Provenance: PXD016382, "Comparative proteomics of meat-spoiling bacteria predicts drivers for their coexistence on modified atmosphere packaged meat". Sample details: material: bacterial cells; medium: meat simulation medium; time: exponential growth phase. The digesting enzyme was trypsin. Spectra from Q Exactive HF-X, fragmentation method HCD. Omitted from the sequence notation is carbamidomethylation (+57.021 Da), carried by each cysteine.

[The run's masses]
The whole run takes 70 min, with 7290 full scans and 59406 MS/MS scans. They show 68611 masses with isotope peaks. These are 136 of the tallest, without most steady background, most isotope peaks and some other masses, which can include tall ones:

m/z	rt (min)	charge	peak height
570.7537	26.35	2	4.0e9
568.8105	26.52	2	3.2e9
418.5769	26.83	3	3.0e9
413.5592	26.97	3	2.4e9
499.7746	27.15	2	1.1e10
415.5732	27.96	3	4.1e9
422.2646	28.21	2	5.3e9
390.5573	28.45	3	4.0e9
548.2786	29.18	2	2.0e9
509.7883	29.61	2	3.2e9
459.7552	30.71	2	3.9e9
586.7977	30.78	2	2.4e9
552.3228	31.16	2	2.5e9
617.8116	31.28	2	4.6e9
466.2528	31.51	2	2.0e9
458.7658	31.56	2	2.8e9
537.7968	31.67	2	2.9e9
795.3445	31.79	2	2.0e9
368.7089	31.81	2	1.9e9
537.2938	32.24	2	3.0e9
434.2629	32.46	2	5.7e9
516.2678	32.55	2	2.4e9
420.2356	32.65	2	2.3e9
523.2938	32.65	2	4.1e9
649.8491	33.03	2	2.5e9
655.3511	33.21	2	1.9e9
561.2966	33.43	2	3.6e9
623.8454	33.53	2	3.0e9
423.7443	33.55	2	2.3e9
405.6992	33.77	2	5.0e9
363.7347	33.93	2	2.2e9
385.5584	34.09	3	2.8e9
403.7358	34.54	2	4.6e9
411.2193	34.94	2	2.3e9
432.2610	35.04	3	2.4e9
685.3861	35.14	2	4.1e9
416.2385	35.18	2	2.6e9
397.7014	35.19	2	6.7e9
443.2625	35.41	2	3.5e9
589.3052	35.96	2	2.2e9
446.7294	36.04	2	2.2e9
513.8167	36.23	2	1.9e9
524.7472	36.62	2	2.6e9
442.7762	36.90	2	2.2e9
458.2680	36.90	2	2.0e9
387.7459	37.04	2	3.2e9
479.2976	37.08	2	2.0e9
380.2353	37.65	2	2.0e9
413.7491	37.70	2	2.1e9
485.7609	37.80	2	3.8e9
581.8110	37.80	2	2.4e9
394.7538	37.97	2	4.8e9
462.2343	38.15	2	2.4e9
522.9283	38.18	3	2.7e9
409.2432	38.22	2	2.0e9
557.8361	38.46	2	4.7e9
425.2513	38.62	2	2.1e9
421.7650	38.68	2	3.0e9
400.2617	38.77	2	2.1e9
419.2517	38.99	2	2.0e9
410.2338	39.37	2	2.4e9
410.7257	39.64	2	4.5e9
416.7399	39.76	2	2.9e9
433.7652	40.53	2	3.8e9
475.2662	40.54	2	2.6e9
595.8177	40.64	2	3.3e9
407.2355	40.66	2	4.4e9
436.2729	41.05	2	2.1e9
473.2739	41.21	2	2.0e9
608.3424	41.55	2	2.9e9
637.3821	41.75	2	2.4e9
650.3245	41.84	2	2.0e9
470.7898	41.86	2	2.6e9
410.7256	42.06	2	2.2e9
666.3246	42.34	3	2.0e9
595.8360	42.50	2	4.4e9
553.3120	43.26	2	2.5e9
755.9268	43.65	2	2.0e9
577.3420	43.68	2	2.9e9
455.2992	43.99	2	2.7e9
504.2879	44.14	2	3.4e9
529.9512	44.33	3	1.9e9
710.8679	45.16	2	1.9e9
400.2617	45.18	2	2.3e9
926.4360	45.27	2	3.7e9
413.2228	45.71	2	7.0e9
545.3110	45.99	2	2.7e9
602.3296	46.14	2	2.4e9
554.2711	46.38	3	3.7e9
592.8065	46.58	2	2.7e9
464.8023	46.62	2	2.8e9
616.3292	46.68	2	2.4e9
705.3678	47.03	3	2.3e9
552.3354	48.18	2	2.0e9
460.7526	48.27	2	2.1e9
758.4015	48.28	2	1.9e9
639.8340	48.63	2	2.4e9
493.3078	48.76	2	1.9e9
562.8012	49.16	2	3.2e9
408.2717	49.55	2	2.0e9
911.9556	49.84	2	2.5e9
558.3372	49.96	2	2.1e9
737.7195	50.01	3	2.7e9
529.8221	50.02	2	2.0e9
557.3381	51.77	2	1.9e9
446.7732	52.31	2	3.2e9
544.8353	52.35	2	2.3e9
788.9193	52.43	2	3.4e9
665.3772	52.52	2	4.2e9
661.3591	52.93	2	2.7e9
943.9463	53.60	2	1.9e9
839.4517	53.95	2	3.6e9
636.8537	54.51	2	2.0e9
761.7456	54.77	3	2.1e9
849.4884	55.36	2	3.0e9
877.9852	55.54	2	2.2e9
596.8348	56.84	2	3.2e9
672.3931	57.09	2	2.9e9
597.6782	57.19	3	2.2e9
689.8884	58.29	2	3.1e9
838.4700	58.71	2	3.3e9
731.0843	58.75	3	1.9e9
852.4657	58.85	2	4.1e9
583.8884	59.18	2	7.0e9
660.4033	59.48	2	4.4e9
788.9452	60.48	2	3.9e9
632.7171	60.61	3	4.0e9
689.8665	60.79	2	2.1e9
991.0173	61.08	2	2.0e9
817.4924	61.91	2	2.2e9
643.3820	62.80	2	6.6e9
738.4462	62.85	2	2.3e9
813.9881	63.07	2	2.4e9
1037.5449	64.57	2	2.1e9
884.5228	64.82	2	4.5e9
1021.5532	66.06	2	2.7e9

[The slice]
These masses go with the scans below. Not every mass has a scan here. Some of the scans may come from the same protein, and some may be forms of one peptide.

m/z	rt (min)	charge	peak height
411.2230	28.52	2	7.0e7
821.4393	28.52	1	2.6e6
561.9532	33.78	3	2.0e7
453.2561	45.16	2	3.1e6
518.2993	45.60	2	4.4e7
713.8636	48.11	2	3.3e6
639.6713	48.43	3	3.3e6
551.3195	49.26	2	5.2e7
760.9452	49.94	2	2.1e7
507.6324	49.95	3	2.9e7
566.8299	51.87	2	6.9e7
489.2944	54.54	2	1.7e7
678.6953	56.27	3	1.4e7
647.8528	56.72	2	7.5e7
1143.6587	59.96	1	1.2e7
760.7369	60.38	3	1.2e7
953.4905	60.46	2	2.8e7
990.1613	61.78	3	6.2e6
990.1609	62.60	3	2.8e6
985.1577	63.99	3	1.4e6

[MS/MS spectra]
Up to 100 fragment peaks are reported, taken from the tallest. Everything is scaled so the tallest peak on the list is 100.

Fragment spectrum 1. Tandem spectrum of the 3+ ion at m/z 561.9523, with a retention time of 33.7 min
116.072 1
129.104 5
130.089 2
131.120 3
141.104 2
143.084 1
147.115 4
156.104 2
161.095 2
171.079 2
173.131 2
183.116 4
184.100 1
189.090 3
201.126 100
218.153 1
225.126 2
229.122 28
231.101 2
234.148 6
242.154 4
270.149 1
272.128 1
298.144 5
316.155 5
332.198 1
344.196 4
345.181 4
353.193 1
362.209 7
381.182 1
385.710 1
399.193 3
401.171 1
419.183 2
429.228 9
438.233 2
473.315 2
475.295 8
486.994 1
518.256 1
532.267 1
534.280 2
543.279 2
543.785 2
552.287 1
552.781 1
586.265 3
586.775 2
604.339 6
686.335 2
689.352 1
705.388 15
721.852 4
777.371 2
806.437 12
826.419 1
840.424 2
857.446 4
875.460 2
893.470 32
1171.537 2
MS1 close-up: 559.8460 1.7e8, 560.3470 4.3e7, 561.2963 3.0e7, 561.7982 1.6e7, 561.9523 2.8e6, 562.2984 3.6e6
Peptide matches:
* IQASISEEHDEINAK | 0.99
Labelled peaks:
ion	m/z
y1-H2O+	129.104
y1-NH3+	130.089
y1+	147.115
y2-NH3+	201.126
y2+	218.153
b2-NH3+	225.126
b2+	242.154
y3+	332.198
y6++	345.181
y12++	686.335
y6+	689.352
y13++	721.852
y14-NH3++	777.371
y7+	826.419
b8-H2O+	840.424
y10+	1171.537
Probably mixed in: DLSTTEIQSK (2+), giving b2+ 229.122, y2+ 234.148, b3+ 316.155, y3+ 362.209, y4+ 475.295, b5+ 518.256, y5+ 604.339, y6+ 705.388, y7+ 806.437, y8+ 893.470

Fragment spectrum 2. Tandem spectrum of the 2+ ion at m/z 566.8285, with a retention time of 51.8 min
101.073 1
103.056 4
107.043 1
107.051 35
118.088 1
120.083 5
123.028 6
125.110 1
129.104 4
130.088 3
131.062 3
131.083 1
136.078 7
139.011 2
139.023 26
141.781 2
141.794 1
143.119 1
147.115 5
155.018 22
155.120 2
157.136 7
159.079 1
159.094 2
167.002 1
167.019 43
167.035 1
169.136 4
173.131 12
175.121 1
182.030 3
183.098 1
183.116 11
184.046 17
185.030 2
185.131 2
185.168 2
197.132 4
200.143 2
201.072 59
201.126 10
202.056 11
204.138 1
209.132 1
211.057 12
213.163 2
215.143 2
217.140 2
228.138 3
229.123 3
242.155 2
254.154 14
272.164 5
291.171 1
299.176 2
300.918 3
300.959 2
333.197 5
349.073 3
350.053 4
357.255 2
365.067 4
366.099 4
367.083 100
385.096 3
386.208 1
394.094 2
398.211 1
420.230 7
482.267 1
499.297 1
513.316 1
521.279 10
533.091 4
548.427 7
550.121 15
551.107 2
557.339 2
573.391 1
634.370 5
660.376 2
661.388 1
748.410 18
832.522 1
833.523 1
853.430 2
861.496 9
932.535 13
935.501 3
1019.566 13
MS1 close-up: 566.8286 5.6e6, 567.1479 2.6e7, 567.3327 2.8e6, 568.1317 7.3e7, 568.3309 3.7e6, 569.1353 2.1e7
Peptide matches:
* LSAINITSWK | 0.99
Labelled peaks:
ion	m/z
y1-H2O+	129.104
y1-NH3+	130.088
y1+	147.115
immonium W	159.094
a2+	173.131
b2-H2O+	183.116
b2+	201.126
b3-H2O+	254.154
b3+	272.164
int AIN	299.176
y2+	333.197
int SAIN	386.208
y3+	420.230
b5-NH3+	482.267
b5+	499.297
y4+	521.279
y5+	634.370
y6+	748.410
y7+	861.496
y8+	932.535
y9+	1019.566

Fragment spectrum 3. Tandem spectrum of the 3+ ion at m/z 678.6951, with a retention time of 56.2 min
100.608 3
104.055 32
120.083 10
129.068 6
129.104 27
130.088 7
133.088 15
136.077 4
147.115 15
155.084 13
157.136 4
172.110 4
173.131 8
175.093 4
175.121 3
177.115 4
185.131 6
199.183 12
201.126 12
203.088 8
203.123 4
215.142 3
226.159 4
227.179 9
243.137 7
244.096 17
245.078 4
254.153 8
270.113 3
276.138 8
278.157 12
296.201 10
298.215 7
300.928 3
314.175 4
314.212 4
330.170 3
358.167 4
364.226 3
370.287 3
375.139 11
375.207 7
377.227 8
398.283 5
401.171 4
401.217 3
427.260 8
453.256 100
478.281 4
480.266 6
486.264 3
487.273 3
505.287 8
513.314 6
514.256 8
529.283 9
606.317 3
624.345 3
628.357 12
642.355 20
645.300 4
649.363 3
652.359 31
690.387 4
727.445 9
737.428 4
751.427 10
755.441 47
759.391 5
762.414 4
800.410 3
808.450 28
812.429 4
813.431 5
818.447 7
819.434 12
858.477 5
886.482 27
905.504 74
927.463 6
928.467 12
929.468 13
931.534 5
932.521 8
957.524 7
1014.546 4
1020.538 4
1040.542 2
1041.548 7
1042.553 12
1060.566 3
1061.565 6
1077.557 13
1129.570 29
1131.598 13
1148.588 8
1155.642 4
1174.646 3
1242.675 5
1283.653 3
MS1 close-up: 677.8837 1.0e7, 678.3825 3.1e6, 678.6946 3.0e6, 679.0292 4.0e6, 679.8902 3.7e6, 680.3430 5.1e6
Peptide matches:
* KIGVDEIMAGDPGVFQVMK | 0.99
Labelled peaks:
ion	m/z
immonium M	104.055
immonium F	120.083
int AG	129.068
y1-H2O+	129.104
y1-NH3+	130.088
y1+	147.115
int PG	155.084
int MA-CO	175.093
int MA	203.088
int EI-CO	215.142
int EI	243.137
int AGD	244.096
int PGV	254.153
int GDP	270.113
int FQ	276.138
y2+	278.157
int DEI	358.167
a4+	370.287
int MAGD	375.139
int VFQ	375.207
y3+	377.227
b4+	398.283
int GVDE	401.171
y8++	453.256
y4+	505.287
b5+	513.314
int PGVFQ	529.283
b6-H2O+	624.345
int PGVFQV	628.357
b6+	642.355
y5+	652.359
a7+	727.445
b7-H2O+	737.428
y6+	751.427
b7+	755.441
y7+	808.450
b8+	886.482
y8+	905.504
b9+	957.524
b10+	1014.546
y9+	1020.538
y10+	1077.557
b11+	1129.570
y11+	1148.588
b13+	1283.653

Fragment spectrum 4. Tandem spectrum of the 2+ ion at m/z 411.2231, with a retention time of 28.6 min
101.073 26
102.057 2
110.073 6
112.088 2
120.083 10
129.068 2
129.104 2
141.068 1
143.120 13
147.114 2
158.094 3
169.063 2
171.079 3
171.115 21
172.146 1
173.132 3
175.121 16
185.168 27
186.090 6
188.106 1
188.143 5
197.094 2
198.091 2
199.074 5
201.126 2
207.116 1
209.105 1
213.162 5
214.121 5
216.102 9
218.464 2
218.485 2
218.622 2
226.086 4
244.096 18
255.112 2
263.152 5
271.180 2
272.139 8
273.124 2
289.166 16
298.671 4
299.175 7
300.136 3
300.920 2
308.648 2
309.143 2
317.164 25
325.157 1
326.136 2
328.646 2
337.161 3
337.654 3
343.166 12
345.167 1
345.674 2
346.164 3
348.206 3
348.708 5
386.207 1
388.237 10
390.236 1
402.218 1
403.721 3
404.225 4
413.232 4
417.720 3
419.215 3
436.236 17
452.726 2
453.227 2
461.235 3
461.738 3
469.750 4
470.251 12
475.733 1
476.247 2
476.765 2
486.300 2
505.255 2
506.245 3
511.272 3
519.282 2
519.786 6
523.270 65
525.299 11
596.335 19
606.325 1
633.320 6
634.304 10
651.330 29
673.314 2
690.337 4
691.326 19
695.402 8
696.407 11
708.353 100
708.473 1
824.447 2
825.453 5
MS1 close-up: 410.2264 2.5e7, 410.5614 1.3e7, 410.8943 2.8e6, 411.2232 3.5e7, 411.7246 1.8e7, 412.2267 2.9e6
Peptide matches:
* LGQSFNR | 0.99
Labelled peaks:
ion	m/z
immonium Q	101.073
immonium R-NH3	112.088
immonium F	120.083
a2+	143.120
y1-NH3+	158.094
b2+	171.115
y1+	175.121
int GQ	186.090
int QS-CO	188.106
int QS-H2O	198.091
int QS	216.102
int GQS-H2O	255.112
a3+	271.180
y2-NH3+	272.139
int GQS	273.124
y2+	289.166
b3+	299.175
y5-H2O++	317.164
y6-H2O++	345.674
y6-NH3++	346.164
b4+	386.207
precursor-H2O++	402.218
y3+	436.236
y4-H2O+	505.255
y4-NH3+	506.245
y4+	523.270
y5-H2O+	633.320
y5-NH3+	634.304
y5+	651.330
y6-H2O+	690.337
y6-NH3+	691.326
y6+	708.353

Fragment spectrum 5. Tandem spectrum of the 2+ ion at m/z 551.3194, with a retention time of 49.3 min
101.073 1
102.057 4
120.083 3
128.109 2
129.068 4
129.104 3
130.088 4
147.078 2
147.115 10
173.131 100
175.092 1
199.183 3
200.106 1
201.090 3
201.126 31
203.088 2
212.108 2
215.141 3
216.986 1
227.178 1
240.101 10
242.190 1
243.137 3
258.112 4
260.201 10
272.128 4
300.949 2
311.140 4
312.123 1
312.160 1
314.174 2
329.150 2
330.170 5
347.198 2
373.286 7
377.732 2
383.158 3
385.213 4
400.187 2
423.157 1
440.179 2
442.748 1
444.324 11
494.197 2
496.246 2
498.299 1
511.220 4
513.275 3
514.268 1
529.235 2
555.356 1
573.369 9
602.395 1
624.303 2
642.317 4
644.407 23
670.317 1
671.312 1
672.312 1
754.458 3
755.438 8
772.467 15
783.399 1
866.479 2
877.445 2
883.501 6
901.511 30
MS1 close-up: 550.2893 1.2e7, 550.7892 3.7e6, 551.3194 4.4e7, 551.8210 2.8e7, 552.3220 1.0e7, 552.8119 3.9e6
Peptide matches:
* SLEQAEALLK | 0.99
Labelled peaks:
ion	m/z
immonium Q	101.073
immonium E	102.057
y1-H2O+	129.104
y1-NH3+	130.088
y1+	147.115
a2+	173.131
int LL-CO	199.183
int QA	200.106
int AE	201.090
b2+	201.126
int LE-CO	215.141
int LL	227.178
int EQ-H2O	240.101
y2-H2O+	242.190
int LE	243.137
int EQ	258.112
y2+	260.201
int AEA	272.128
int EQA-H2O	311.140
b3-H2O+	312.160
int EAL	314.174
int EQA	329.150
b3+	330.170
y3+	373.286
y7-H2O++	377.732
int AEAL	385.213
int QAEA	400.187
y8-NH3++	442.748
y4+	444.324
y5-H2O+	555.356
y5+	573.369
y6+	644.407
y7-H2O+	754.458
y7-NH3+	755.438
y7+	772.467
y8-H2O+	883.501
y8+	901.511

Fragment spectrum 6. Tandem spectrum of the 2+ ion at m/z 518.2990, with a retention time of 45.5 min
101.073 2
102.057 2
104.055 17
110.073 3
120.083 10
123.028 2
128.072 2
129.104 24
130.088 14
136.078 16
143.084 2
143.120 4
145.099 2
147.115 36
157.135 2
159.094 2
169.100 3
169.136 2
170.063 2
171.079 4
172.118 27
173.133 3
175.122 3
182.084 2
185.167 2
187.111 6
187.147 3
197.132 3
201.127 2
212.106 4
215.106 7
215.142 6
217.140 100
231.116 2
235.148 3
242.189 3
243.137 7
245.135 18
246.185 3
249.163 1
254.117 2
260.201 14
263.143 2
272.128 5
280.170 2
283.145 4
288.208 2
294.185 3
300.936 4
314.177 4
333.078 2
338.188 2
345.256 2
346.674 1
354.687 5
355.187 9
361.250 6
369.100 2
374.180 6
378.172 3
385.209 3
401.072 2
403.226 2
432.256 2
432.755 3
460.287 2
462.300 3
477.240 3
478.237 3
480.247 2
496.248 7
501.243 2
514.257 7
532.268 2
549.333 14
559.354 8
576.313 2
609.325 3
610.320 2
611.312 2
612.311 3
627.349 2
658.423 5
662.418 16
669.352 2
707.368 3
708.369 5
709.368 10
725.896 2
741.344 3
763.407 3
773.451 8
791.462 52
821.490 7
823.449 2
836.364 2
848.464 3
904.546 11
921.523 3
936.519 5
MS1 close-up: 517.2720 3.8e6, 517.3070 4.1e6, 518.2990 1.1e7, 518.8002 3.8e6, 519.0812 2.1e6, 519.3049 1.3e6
Peptide matches:
* MIEISTTIK | 0.99
Labelled peaks:
ion	m/z
immonium E	102.057
immonium M	104.055
y1-H2O+	129.104
y1-NH3+	130.088
y1+	147.115
int IS-CO	173.133
int TI-CO	187.147
int TI-H2O	197.132
int IS	201.127
int TI	215.142
a2+	217.140
y2-H2O+	242.189
int IE	243.137
b2+	245.135
y2+	260.201
y3+	361.250
b3+	374.180
int ISTT	403.226
y4+	462.300
y5+	549.333
y6+	662.418
y7-H2O+	773.451
y7+	791.462
y8+	904.546

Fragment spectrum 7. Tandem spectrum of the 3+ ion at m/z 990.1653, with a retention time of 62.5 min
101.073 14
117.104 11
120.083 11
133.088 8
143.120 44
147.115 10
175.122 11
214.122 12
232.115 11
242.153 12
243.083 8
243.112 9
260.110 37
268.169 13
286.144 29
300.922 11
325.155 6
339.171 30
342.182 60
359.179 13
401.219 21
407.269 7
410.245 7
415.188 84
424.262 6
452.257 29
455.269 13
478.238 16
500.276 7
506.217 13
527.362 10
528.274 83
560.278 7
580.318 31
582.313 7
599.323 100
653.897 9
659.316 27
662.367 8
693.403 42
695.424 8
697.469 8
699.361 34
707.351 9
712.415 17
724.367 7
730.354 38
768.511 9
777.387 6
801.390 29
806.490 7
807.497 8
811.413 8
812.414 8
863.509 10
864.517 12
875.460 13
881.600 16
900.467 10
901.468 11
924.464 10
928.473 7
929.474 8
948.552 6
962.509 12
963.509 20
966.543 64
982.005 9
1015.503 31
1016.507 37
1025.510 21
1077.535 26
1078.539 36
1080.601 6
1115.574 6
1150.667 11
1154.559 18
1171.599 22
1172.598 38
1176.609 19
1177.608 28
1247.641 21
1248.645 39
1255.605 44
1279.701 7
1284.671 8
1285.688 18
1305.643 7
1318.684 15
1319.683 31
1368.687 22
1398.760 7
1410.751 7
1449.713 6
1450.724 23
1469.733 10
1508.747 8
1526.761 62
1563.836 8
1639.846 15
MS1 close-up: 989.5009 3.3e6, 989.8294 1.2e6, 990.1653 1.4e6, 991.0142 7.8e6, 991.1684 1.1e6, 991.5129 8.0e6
Peptide matches:
* VCVM[Oxidation]VNSLMHNQQMEAIPDYLAFLK at M+1 | 0.40
* VCVM[Oxidation]VNSLMHN[Deamidated]QQMEAIPDYLAFLK | 0.25
* VCVM[Oxidation]VNSLMHNQQ[Deamidated]MEAIPDYLAFLK | 0.05
* VCVM[Oxidation]VNSLMHNQ[Deamidated]QMEAIPDYLAFLK | 0.05
Labelled peaks under the best match:
ion	m/z
immonium Q	101.073
immonium F	120.083
y1+	147.115
a2+	232.115
b2+	260.110
b3+	359.179
y3+	407.269
b4+	506.217
y8+	966.543
y17-NH3++	1016.507
y10+	1150.667
y11+	1279.701
y12+	1410.751

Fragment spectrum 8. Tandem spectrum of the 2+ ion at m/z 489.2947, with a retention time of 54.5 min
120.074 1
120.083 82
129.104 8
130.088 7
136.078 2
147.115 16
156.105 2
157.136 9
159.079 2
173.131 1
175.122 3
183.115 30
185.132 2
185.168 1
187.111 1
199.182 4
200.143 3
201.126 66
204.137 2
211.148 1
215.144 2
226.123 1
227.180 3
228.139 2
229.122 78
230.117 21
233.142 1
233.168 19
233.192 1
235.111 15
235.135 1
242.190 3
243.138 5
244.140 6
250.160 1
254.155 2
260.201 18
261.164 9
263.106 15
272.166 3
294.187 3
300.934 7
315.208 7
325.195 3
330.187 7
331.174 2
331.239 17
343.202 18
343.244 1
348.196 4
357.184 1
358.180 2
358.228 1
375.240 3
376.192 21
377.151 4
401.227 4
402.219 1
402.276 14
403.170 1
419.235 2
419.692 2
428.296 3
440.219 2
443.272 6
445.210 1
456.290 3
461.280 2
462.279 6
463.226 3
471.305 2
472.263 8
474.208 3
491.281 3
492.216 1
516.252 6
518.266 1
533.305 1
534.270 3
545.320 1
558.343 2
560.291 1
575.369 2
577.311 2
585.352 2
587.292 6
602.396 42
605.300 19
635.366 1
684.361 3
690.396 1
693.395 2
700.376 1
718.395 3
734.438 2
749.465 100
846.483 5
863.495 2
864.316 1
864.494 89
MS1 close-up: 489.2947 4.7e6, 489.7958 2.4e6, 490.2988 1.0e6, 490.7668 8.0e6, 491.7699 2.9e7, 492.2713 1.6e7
Peptide matches:
* IDFLSAAIK | 0.99
Labelled peaks:
ion	m/z
immonium F	120.083
y1-H2O+	129.104
y1-NH3+	130.088
y1+	147.115
int AI-CO	157.136
int SA	159.079
int AI	185.132
a2+	201.126
b2+	229.122
int SAA	230.117
int FL-CO	233.168
int DF-CO	235.111
y2-H2O+	242.190
int LSA-H2O	254.155
y2+	260.201
int FL	261.164
int DF	263.106
int LSA	272.166
y3+	331.239
int LSAA	343.202
a3+	348.196
b3-H2O+	358.180
y7++	375.240
b3+	376.192
y4+	402.276
int FLSA	419.235
int DFLS	463.226
y6+	602.396
b7-H2O+	700.376
y7+	749.465
y8-H2O+	846.483
y8+	864.494

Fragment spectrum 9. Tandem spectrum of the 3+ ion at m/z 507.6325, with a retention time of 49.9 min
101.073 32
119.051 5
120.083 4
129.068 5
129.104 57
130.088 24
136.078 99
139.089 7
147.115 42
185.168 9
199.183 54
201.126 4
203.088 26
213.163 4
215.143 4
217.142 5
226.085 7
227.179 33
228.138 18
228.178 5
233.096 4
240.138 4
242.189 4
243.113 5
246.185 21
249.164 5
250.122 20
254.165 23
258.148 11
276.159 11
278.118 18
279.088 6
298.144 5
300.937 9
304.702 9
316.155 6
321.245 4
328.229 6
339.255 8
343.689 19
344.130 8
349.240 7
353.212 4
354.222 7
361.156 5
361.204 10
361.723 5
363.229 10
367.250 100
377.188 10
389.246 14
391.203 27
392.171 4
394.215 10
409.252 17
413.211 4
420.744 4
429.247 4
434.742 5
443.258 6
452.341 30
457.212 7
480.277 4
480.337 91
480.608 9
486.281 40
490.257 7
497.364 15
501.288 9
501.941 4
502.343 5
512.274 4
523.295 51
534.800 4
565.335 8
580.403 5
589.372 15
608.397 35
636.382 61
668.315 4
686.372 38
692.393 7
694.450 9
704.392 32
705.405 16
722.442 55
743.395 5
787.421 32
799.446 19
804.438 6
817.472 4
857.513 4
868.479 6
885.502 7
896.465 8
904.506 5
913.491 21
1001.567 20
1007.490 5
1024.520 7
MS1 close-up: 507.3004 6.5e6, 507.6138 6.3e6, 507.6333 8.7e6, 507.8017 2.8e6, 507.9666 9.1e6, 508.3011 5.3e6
Peptide matches:
* RPLIQNYLNYVK | 0.99
Labelled peaks:
ion	m/z
immonium Q	101.073
y1-H2O+	129.104
y1-NH3+	130.088
immonium Y	136.078
y1+	147.115
int LI-CO	199.183
int LI	227.179
int LN	228.138
int QN	243.113
y2+	246.185
int NY-CO	250.122
b2+	254.165
int NY	278.118
b5++	304.702
a3+	339.255
b3-H2O+	349.240
b6-NH3++	353.212
b6++	361.723
b3+	367.250
int NYV	377.188
int NYL	391.203
y3+	409.252
b7-NH3++	434.742
b7++	443.258
a4+	452.341
b4+	480.337
y4+	523.295
a5+	580.403
b5+	608.397
y5+	636.382
a6+	694.450
b6+	722.442
y6+	799.446
a7+	857.513
b7-NH3+	868.479
b7+	885.502
y7-NH3+	896.465
y7+	913.491
y8-NH3+	1024.520
Probably mixed in: MM[Oxidation]IKPSIDSLLEK (3+), giving y2+ 276.159, b2+ 279.088, y3+ 389.246, b3+ 392.171, y6+ 704.392, y8+ 904.506, y9+ 1001.567

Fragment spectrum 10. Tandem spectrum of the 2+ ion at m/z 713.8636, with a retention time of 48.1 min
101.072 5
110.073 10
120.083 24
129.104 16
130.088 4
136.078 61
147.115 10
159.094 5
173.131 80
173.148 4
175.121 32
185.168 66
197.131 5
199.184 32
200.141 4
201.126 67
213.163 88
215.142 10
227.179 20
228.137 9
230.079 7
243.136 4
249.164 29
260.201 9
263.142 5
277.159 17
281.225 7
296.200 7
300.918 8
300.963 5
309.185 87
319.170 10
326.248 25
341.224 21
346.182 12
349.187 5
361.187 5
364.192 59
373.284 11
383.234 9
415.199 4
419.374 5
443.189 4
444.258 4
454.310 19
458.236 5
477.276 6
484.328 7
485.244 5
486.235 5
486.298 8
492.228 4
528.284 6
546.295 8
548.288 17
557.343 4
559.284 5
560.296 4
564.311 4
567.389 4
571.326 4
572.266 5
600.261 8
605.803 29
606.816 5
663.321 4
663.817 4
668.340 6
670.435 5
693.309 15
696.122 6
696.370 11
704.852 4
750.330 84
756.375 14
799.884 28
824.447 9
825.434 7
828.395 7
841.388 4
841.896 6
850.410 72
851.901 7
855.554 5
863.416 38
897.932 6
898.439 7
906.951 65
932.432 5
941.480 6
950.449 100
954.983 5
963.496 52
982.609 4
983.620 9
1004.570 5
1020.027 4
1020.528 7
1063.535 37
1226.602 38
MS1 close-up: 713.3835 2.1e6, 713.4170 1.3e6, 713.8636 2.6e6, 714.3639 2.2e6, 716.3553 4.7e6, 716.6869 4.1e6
Peptide matches:
* TVYLSLGSNMGER | 0.99
Labelled peaks:
ion	m/z
immonium Y	136.078
a2+	173.131
y1+	175.121
b2+	201.126
b3-H2O+	346.182
y3+	361.187
b3+	364.192
b4+	477.276
y4+	492.228
b5-H2O+	546.295
b5+	564.311
y6+	693.309
precursor-H2O++	704.852
y7+	750.330
y8+	863.416
y9-H2O+	932.432
y9+	950.449
y10+	1063.535
y11+	1226.602

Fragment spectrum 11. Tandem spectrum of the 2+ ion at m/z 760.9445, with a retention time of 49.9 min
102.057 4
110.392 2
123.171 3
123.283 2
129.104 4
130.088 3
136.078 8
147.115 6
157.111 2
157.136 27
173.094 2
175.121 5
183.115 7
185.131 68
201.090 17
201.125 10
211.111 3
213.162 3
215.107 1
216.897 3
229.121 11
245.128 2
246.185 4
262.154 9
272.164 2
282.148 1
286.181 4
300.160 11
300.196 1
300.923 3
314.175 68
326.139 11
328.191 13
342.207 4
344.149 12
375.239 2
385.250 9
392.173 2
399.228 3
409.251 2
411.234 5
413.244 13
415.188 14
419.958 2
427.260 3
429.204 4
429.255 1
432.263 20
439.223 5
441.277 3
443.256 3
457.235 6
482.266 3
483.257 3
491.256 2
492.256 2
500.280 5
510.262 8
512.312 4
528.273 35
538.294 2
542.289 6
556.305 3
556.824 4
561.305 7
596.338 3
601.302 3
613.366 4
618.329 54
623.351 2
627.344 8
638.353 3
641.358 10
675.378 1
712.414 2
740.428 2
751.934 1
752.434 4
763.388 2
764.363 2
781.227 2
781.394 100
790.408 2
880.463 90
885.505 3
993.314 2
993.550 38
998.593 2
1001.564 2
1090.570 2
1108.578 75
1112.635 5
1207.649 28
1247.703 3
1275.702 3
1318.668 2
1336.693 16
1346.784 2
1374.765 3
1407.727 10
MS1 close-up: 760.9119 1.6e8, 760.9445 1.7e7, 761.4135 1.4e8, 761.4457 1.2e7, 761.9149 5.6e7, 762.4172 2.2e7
Same neutral mass as scan 9, at another charge and at about the same time. Recurring here: that scan's b7+, b7++, y1+, y2+ and y3+.
Peptide matches:
* RPLIQNYLNYVK | 0.90
Labelled peaks:
ion	m/z
y1-H2O+	129.104
y1-NH3+	130.088
immonium Y	136.078
y1+	147.115
y2+	246.185
y3+	409.251
b7++	443.256
b9++	556.824
b10++	638.353
precursor-H2O++	751.934
precursor-NH3++	752.434
b7+	885.505
b8+	998.593
b9+	1112.635
a10+	1247.703
b10+	1275.702
a11+	1346.784
b11+	1374.765
Probably mixed in: IAEVDIVYGEGISR (2+), giving y1+ 175.121, b2+ 185.131, y2+ 262.154, b3+ 314.175, y3+ 375.239, b4+ 413.244, y4+ 432.263, b5+ 528.273, y5+ 561.305, y6+ 618.329, b6+ 641.358, b7+ 740.428, y7+ 781.394, y8+ 880.463, y9+ 993.550, y10+ 1108.578, y11+ 1207.649, y12+ 1336.693, y13+ 1407.727

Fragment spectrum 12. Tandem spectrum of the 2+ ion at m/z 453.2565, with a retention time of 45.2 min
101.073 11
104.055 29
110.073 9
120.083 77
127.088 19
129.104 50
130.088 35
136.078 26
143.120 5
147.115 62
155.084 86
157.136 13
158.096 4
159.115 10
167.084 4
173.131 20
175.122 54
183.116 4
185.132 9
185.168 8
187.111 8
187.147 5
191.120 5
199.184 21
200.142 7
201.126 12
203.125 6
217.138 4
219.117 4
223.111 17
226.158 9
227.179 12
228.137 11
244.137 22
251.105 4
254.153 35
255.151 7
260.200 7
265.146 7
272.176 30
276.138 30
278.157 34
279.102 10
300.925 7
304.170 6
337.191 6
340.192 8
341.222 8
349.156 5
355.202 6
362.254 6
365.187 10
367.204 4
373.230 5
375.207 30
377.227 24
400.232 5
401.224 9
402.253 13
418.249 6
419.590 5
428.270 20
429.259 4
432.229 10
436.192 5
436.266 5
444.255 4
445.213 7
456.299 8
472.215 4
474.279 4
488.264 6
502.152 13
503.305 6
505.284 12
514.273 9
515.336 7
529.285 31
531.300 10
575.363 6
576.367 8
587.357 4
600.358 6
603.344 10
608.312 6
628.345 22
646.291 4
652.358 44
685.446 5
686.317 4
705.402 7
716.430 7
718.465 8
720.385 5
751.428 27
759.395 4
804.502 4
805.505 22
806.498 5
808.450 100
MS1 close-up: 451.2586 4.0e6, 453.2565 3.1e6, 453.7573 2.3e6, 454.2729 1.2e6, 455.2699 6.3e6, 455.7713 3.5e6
Compared with scan 3, the neutral mass is about 1128.57 Da lighter. Shared peaks include that scan's y1+, y2+, y3+, y4+, y5+, y6+ and y7+. Shifted by that mass: that scan's b13+ to 155.084 (b2+ here).
Peptide matches:
* PGVFQVMK | 0.99
Labelled peaks:
ion	m/z
immonium Q	101.073
immonium M	104.055
immonium F	120.083
a2+	127.088
y1-H2O+	129.104
y1-NH3+	130.088
y1+	147.115
b2+	155.084
int QV-CO	200.142
a3+	226.158
int QV	228.137
b3+	254.153
int FQ	276.138
y2+	278.157
int GVF	304.170
a4+	373.230
int VFQ	375.207
y3+	377.227
b4+	401.224
int GVFQ	432.229
precursor-H2O++	444.255
int VFQV	474.279
y4-NH3+	488.264
y4+	505.284
b5+	529.285
y5+	652.358
y6+	751.428
b7+	759.395
y7+	808.450

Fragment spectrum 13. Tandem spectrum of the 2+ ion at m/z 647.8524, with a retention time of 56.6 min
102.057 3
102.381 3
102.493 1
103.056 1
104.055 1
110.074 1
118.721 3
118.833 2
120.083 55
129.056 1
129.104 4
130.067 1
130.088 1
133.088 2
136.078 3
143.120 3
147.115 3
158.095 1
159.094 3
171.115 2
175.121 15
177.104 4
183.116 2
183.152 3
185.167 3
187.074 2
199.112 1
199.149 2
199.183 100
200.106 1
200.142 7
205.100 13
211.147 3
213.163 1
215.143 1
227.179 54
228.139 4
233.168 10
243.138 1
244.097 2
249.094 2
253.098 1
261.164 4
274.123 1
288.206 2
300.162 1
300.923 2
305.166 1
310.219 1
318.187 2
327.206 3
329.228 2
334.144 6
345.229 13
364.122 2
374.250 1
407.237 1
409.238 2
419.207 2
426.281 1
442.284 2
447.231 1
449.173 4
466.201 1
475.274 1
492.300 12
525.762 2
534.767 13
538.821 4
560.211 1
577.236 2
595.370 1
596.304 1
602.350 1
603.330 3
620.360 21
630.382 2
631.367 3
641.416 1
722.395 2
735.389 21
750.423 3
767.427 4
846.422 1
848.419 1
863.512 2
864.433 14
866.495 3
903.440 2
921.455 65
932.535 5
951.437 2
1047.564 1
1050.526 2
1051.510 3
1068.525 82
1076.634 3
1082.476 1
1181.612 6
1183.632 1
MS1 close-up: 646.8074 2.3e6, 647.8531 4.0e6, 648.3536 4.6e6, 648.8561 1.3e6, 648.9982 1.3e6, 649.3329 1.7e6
Peptide matches:
* LLFGEDQFGLR | 0.99
Labelled peaks:
ion	m/z
immonium E	102.057
immonium F	120.083
int GL-CO	143.120
y1-NH3+	158.095
int GL	171.115
y1+	175.121
int FG-CO	177.104
int GE	187.074
a2+	199.183
int FG	205.100
b2+	227.179
int LF-CO	233.168
int DQ	244.097
int LF	261.164
y2+	288.206
int LFG	318.187
int FGE	334.144
y3+	345.229
b3+	374.250
int LFGE	447.231
int FGED	449.173
y4-NH3+	475.274
y4+	492.300
y9-H2O++	525.762
y9++	534.767
y5-NH3+	603.330
y5+	620.360
y6+	735.389
y7-H2O+	846.422
y7+	864.433
y8-H2O+	903.440
y8+	921.455
y9+	1068.525
y10+	1181.612

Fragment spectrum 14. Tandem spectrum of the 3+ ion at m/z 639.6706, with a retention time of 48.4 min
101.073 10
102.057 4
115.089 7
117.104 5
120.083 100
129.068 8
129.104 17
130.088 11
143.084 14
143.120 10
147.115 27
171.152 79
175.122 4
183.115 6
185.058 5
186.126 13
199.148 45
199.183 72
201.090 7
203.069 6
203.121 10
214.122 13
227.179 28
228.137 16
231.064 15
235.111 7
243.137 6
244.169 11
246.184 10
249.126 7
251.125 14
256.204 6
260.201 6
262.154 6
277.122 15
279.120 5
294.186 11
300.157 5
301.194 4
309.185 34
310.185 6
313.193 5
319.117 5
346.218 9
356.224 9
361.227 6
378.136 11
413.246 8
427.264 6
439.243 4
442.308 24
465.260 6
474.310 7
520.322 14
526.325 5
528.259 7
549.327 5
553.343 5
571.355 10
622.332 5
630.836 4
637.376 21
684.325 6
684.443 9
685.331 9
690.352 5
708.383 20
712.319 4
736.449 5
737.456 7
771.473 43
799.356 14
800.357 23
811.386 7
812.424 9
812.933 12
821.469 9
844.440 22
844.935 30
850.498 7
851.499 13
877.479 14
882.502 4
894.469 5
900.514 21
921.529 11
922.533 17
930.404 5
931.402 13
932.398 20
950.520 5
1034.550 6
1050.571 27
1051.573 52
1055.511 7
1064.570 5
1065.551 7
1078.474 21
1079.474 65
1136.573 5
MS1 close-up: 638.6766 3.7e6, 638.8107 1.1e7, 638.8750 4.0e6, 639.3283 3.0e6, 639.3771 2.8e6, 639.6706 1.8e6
Peptide matches:
* GAVGGM[Oxidation]LAHEVPYEELVK at M+2 | 0.65
Labelled peaks:
ion	m/z
a2+	101.073
immonium E	102.057
b2+	129.068
y1-H2O+	129.104
y1-NH3+	130.088
y1+	147.115
b3+	228.137
y2+	246.184
y5++	309.185
y7++	439.243
y15++	844.440
y15++ M+1	844.935
y7+	877.479

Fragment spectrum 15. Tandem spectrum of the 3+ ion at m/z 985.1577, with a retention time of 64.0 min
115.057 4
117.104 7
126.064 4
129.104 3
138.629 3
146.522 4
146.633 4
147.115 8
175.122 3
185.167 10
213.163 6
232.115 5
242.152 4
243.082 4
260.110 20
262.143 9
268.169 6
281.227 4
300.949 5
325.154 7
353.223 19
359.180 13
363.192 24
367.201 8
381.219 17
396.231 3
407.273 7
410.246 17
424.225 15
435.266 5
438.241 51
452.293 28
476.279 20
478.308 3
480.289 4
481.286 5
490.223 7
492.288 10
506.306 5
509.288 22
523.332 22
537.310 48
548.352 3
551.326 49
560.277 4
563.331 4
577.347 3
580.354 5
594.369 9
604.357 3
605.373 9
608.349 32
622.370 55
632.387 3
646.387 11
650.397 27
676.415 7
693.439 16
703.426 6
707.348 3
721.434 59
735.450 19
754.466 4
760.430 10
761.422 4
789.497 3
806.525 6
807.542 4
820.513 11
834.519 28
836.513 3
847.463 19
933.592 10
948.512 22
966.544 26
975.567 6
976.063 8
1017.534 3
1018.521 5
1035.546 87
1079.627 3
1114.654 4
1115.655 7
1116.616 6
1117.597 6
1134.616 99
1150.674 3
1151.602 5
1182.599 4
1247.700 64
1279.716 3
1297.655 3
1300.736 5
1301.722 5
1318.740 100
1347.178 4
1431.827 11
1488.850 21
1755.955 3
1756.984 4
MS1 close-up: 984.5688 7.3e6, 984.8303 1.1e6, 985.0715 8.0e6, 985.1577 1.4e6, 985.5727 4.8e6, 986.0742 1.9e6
Peptide matches:
* VCVMVNSLMHN[Deamidated]QQMEAIPDYLAFLK at M+1 | 0.25
* VCVMVNSLMHNQQ[Deamidated]MEAIPDYLAFLK at M+1 | 0.20
* VCVMVN[Deamidated]SLMHNQQMEAIPDYLAFLK at M+1 | 0.20
* VCVMVNSLMHNQ[Deamidated]QMEAIPDYLAFLK at M+1 | 0.10
Labelled peaks under the best match:
ion	m/z
y1-H2O+	129.104
y1+	147.115
a2+	232.115
b2+	260.110
b3+	359.180
y3+	407.273
y4+	478.308
b4+	490.223
y6+	754.466
y8+	966.544
y9+	1079.627
y10+	1150.674
y20++	1182.599
y11+	1279.716
y22++	1297.655
y23++	1347.178

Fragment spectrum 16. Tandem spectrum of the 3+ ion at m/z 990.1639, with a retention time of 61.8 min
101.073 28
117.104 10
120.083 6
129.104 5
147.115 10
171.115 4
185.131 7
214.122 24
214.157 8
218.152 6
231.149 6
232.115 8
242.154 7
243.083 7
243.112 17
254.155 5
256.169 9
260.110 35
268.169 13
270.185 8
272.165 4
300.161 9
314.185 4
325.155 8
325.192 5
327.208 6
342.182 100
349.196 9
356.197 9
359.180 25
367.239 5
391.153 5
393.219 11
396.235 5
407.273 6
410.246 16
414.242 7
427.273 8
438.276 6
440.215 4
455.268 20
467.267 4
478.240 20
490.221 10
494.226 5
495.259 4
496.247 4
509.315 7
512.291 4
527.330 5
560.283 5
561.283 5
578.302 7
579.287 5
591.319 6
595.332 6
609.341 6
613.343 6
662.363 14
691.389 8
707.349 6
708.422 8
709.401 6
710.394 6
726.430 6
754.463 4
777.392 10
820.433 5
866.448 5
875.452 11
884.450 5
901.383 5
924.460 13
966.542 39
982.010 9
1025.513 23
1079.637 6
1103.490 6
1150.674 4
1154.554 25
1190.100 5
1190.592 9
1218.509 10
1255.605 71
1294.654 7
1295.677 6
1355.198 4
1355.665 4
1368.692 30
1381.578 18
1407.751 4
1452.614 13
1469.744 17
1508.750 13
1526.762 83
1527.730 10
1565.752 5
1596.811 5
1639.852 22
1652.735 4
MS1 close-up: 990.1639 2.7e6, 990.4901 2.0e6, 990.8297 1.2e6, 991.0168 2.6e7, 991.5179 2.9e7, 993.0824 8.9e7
Peptide matches:
* VCVMVNSLMHNQQM[Oxidation]EAIPDYLAFLK at M+1 | 0.65
* VCVMVNSLM[Oxidation]HNQQMEAIPDYLAFLK at M+1 | 0.20
Labelled peaks under the best match:
ion	m/z
immonium Q	101.073
immonium F	120.083
y1-H2O+	129.104
y1+	147.115
y4-NH3++	231.149
a2+	232.115
b2+	260.110
b3+	359.180
y3+	407.273
b4+	490.221
y6+	754.463
y8+	966.542
y9+	1079.637
y10+	1150.674
y20++	1190.100
y20++ M+1	1190.592

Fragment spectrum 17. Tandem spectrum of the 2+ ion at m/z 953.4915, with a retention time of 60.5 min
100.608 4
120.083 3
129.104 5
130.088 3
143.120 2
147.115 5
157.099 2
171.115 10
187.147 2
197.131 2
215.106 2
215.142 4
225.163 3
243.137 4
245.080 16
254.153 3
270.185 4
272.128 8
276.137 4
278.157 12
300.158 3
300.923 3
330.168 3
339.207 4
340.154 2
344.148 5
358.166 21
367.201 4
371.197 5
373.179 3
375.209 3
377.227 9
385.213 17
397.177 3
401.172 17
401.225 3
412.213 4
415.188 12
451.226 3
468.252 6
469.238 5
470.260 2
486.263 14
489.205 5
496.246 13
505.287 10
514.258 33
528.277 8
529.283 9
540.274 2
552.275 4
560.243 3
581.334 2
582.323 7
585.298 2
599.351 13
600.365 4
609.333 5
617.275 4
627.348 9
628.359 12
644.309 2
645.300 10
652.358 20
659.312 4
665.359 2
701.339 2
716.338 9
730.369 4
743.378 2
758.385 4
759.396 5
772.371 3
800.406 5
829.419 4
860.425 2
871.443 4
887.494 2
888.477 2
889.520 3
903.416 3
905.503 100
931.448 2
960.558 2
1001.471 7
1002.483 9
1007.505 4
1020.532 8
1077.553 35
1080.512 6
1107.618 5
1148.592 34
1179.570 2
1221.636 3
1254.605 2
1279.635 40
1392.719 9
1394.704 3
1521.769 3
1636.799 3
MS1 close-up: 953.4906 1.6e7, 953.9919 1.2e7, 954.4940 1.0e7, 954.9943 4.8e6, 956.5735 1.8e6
Compared with scan 3, the neutral mass is about 128.10 Da lighter. Shared peaks include that scan's y2+, y3+, y4+, y5+, y8+, y9+, y10+ and y11+. Shifted by that mass: that scan's b4+ to 270.185 (b3+ here), b5+ to 385.213 (b4+ here), b6+ to 514.258 (b5+ here), b7+ to 627.348 (b6+ here), b8+ to 758.385 (b7+ here).
Peptide matches:
* IGVDEIMAGDPGVFQVMK | 0.99
Labelled peaks:
ion	m/z
immonium F	120.083
y1-H2O+	129.104
y1-NH3+	130.088
a2+	143.120
y1+	147.115
int GV	157.099
b2+	171.115
int VD	215.106
int EI-CO	215.142
int EI	243.137
int DE	245.080
int PGV	254.153
b3+	270.185
int GVD	272.128
int FQ	276.137
y2+	278.157
int DEI-H2O	340.154
int VDE	344.148
int DEI	358.166
b4-H2O+	367.201
int VFQ	375.209
y3+	377.227
b4+	385.213
int GVDE	401.172
int PGVF	401.225
a5+	486.263
int DEIM	489.205
b5-H2O+	496.246
y4+	505.287
b5+	514.258
int PGVFQ	529.283
a6+	599.351
b6-H2O+	609.333
b6+	627.348
y5+	652.358
b7+	758.385
b8+	829.419
y8-NH3+	888.477
y8+	905.503
b10+	1001.471
y9+	1020.532
y10+	1077.553
b11-H2O+	1080.512
y11+	1148.592
y12+	1279.635
y13+	1392.719
y14+	1521.769
y15+	1636.799

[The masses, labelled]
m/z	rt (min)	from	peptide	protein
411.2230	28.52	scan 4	LGQSFNR	yrrN
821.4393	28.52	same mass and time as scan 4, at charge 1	LGQSFNR	yrrN
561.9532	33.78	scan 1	IQASISEEHDEINAK	RNA pseudouridylate synthase (A0A1D2LPP1)
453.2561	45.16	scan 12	PGVFQVMK	yrrN
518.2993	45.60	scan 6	MIEISTTIK	yrrN
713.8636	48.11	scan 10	TVYLSLGSNMGER	folK
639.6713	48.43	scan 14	GAVGGM[Oxidation]LAHEVPYEELVK at M+2 (uncertain)	yrrN, if the peptide is right
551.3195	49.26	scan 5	SLEQAEALLK	yrrN
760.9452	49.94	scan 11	RPLIQNYLNYVK	yrrN
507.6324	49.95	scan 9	RPLIQNYLNYVK	yrrN
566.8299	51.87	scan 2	LSAINITSWK	yrrN
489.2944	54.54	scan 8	IDFLSAAIK	folK
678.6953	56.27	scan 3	KIGVDEIMAGDPGVFQVMK	yrrN
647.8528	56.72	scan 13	LLFGEDQFGLR	yrrN
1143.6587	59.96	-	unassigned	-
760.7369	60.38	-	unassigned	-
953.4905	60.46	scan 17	IGVDEIMAGDPGVFQVMK	yrrN
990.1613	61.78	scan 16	VCVMVNSLMHNQQM[Oxidation]EAIPDYLAFLK at M+1 (uncertain)	yrrN, if the peptide is right
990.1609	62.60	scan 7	VCVM[Oxidation]VNSLMHNQQMEAIPDYLAFLK at M+1 (uncertain)	yrrN
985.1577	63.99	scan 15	VCVMVNSLMHN[Deamidated]QQMEAIPDYLAFLK at M+1 (only a guess)	yrrN, if the peptide is right

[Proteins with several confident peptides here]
- Scans 2, 3, 4, 5, 6, 7, 9, 11, 12, 13 and 17: 10 peptides of Peptidase U32 (yrrN, A0A1D2L7X8). These scans cover residues 1-19, 25-42, 59-102, 172-183 and 232-241 of its 306 residues. Scans 14, 15 and 16 may belong here too.
- Scans 8 and 10: 2 peptides of 2-amino-4-hydroxy-6-hydroxymethyldihydropteridine diphosphokinase (folK, A0A2X0QMZ7). These scans cover residues 3-24 of its 157 residues.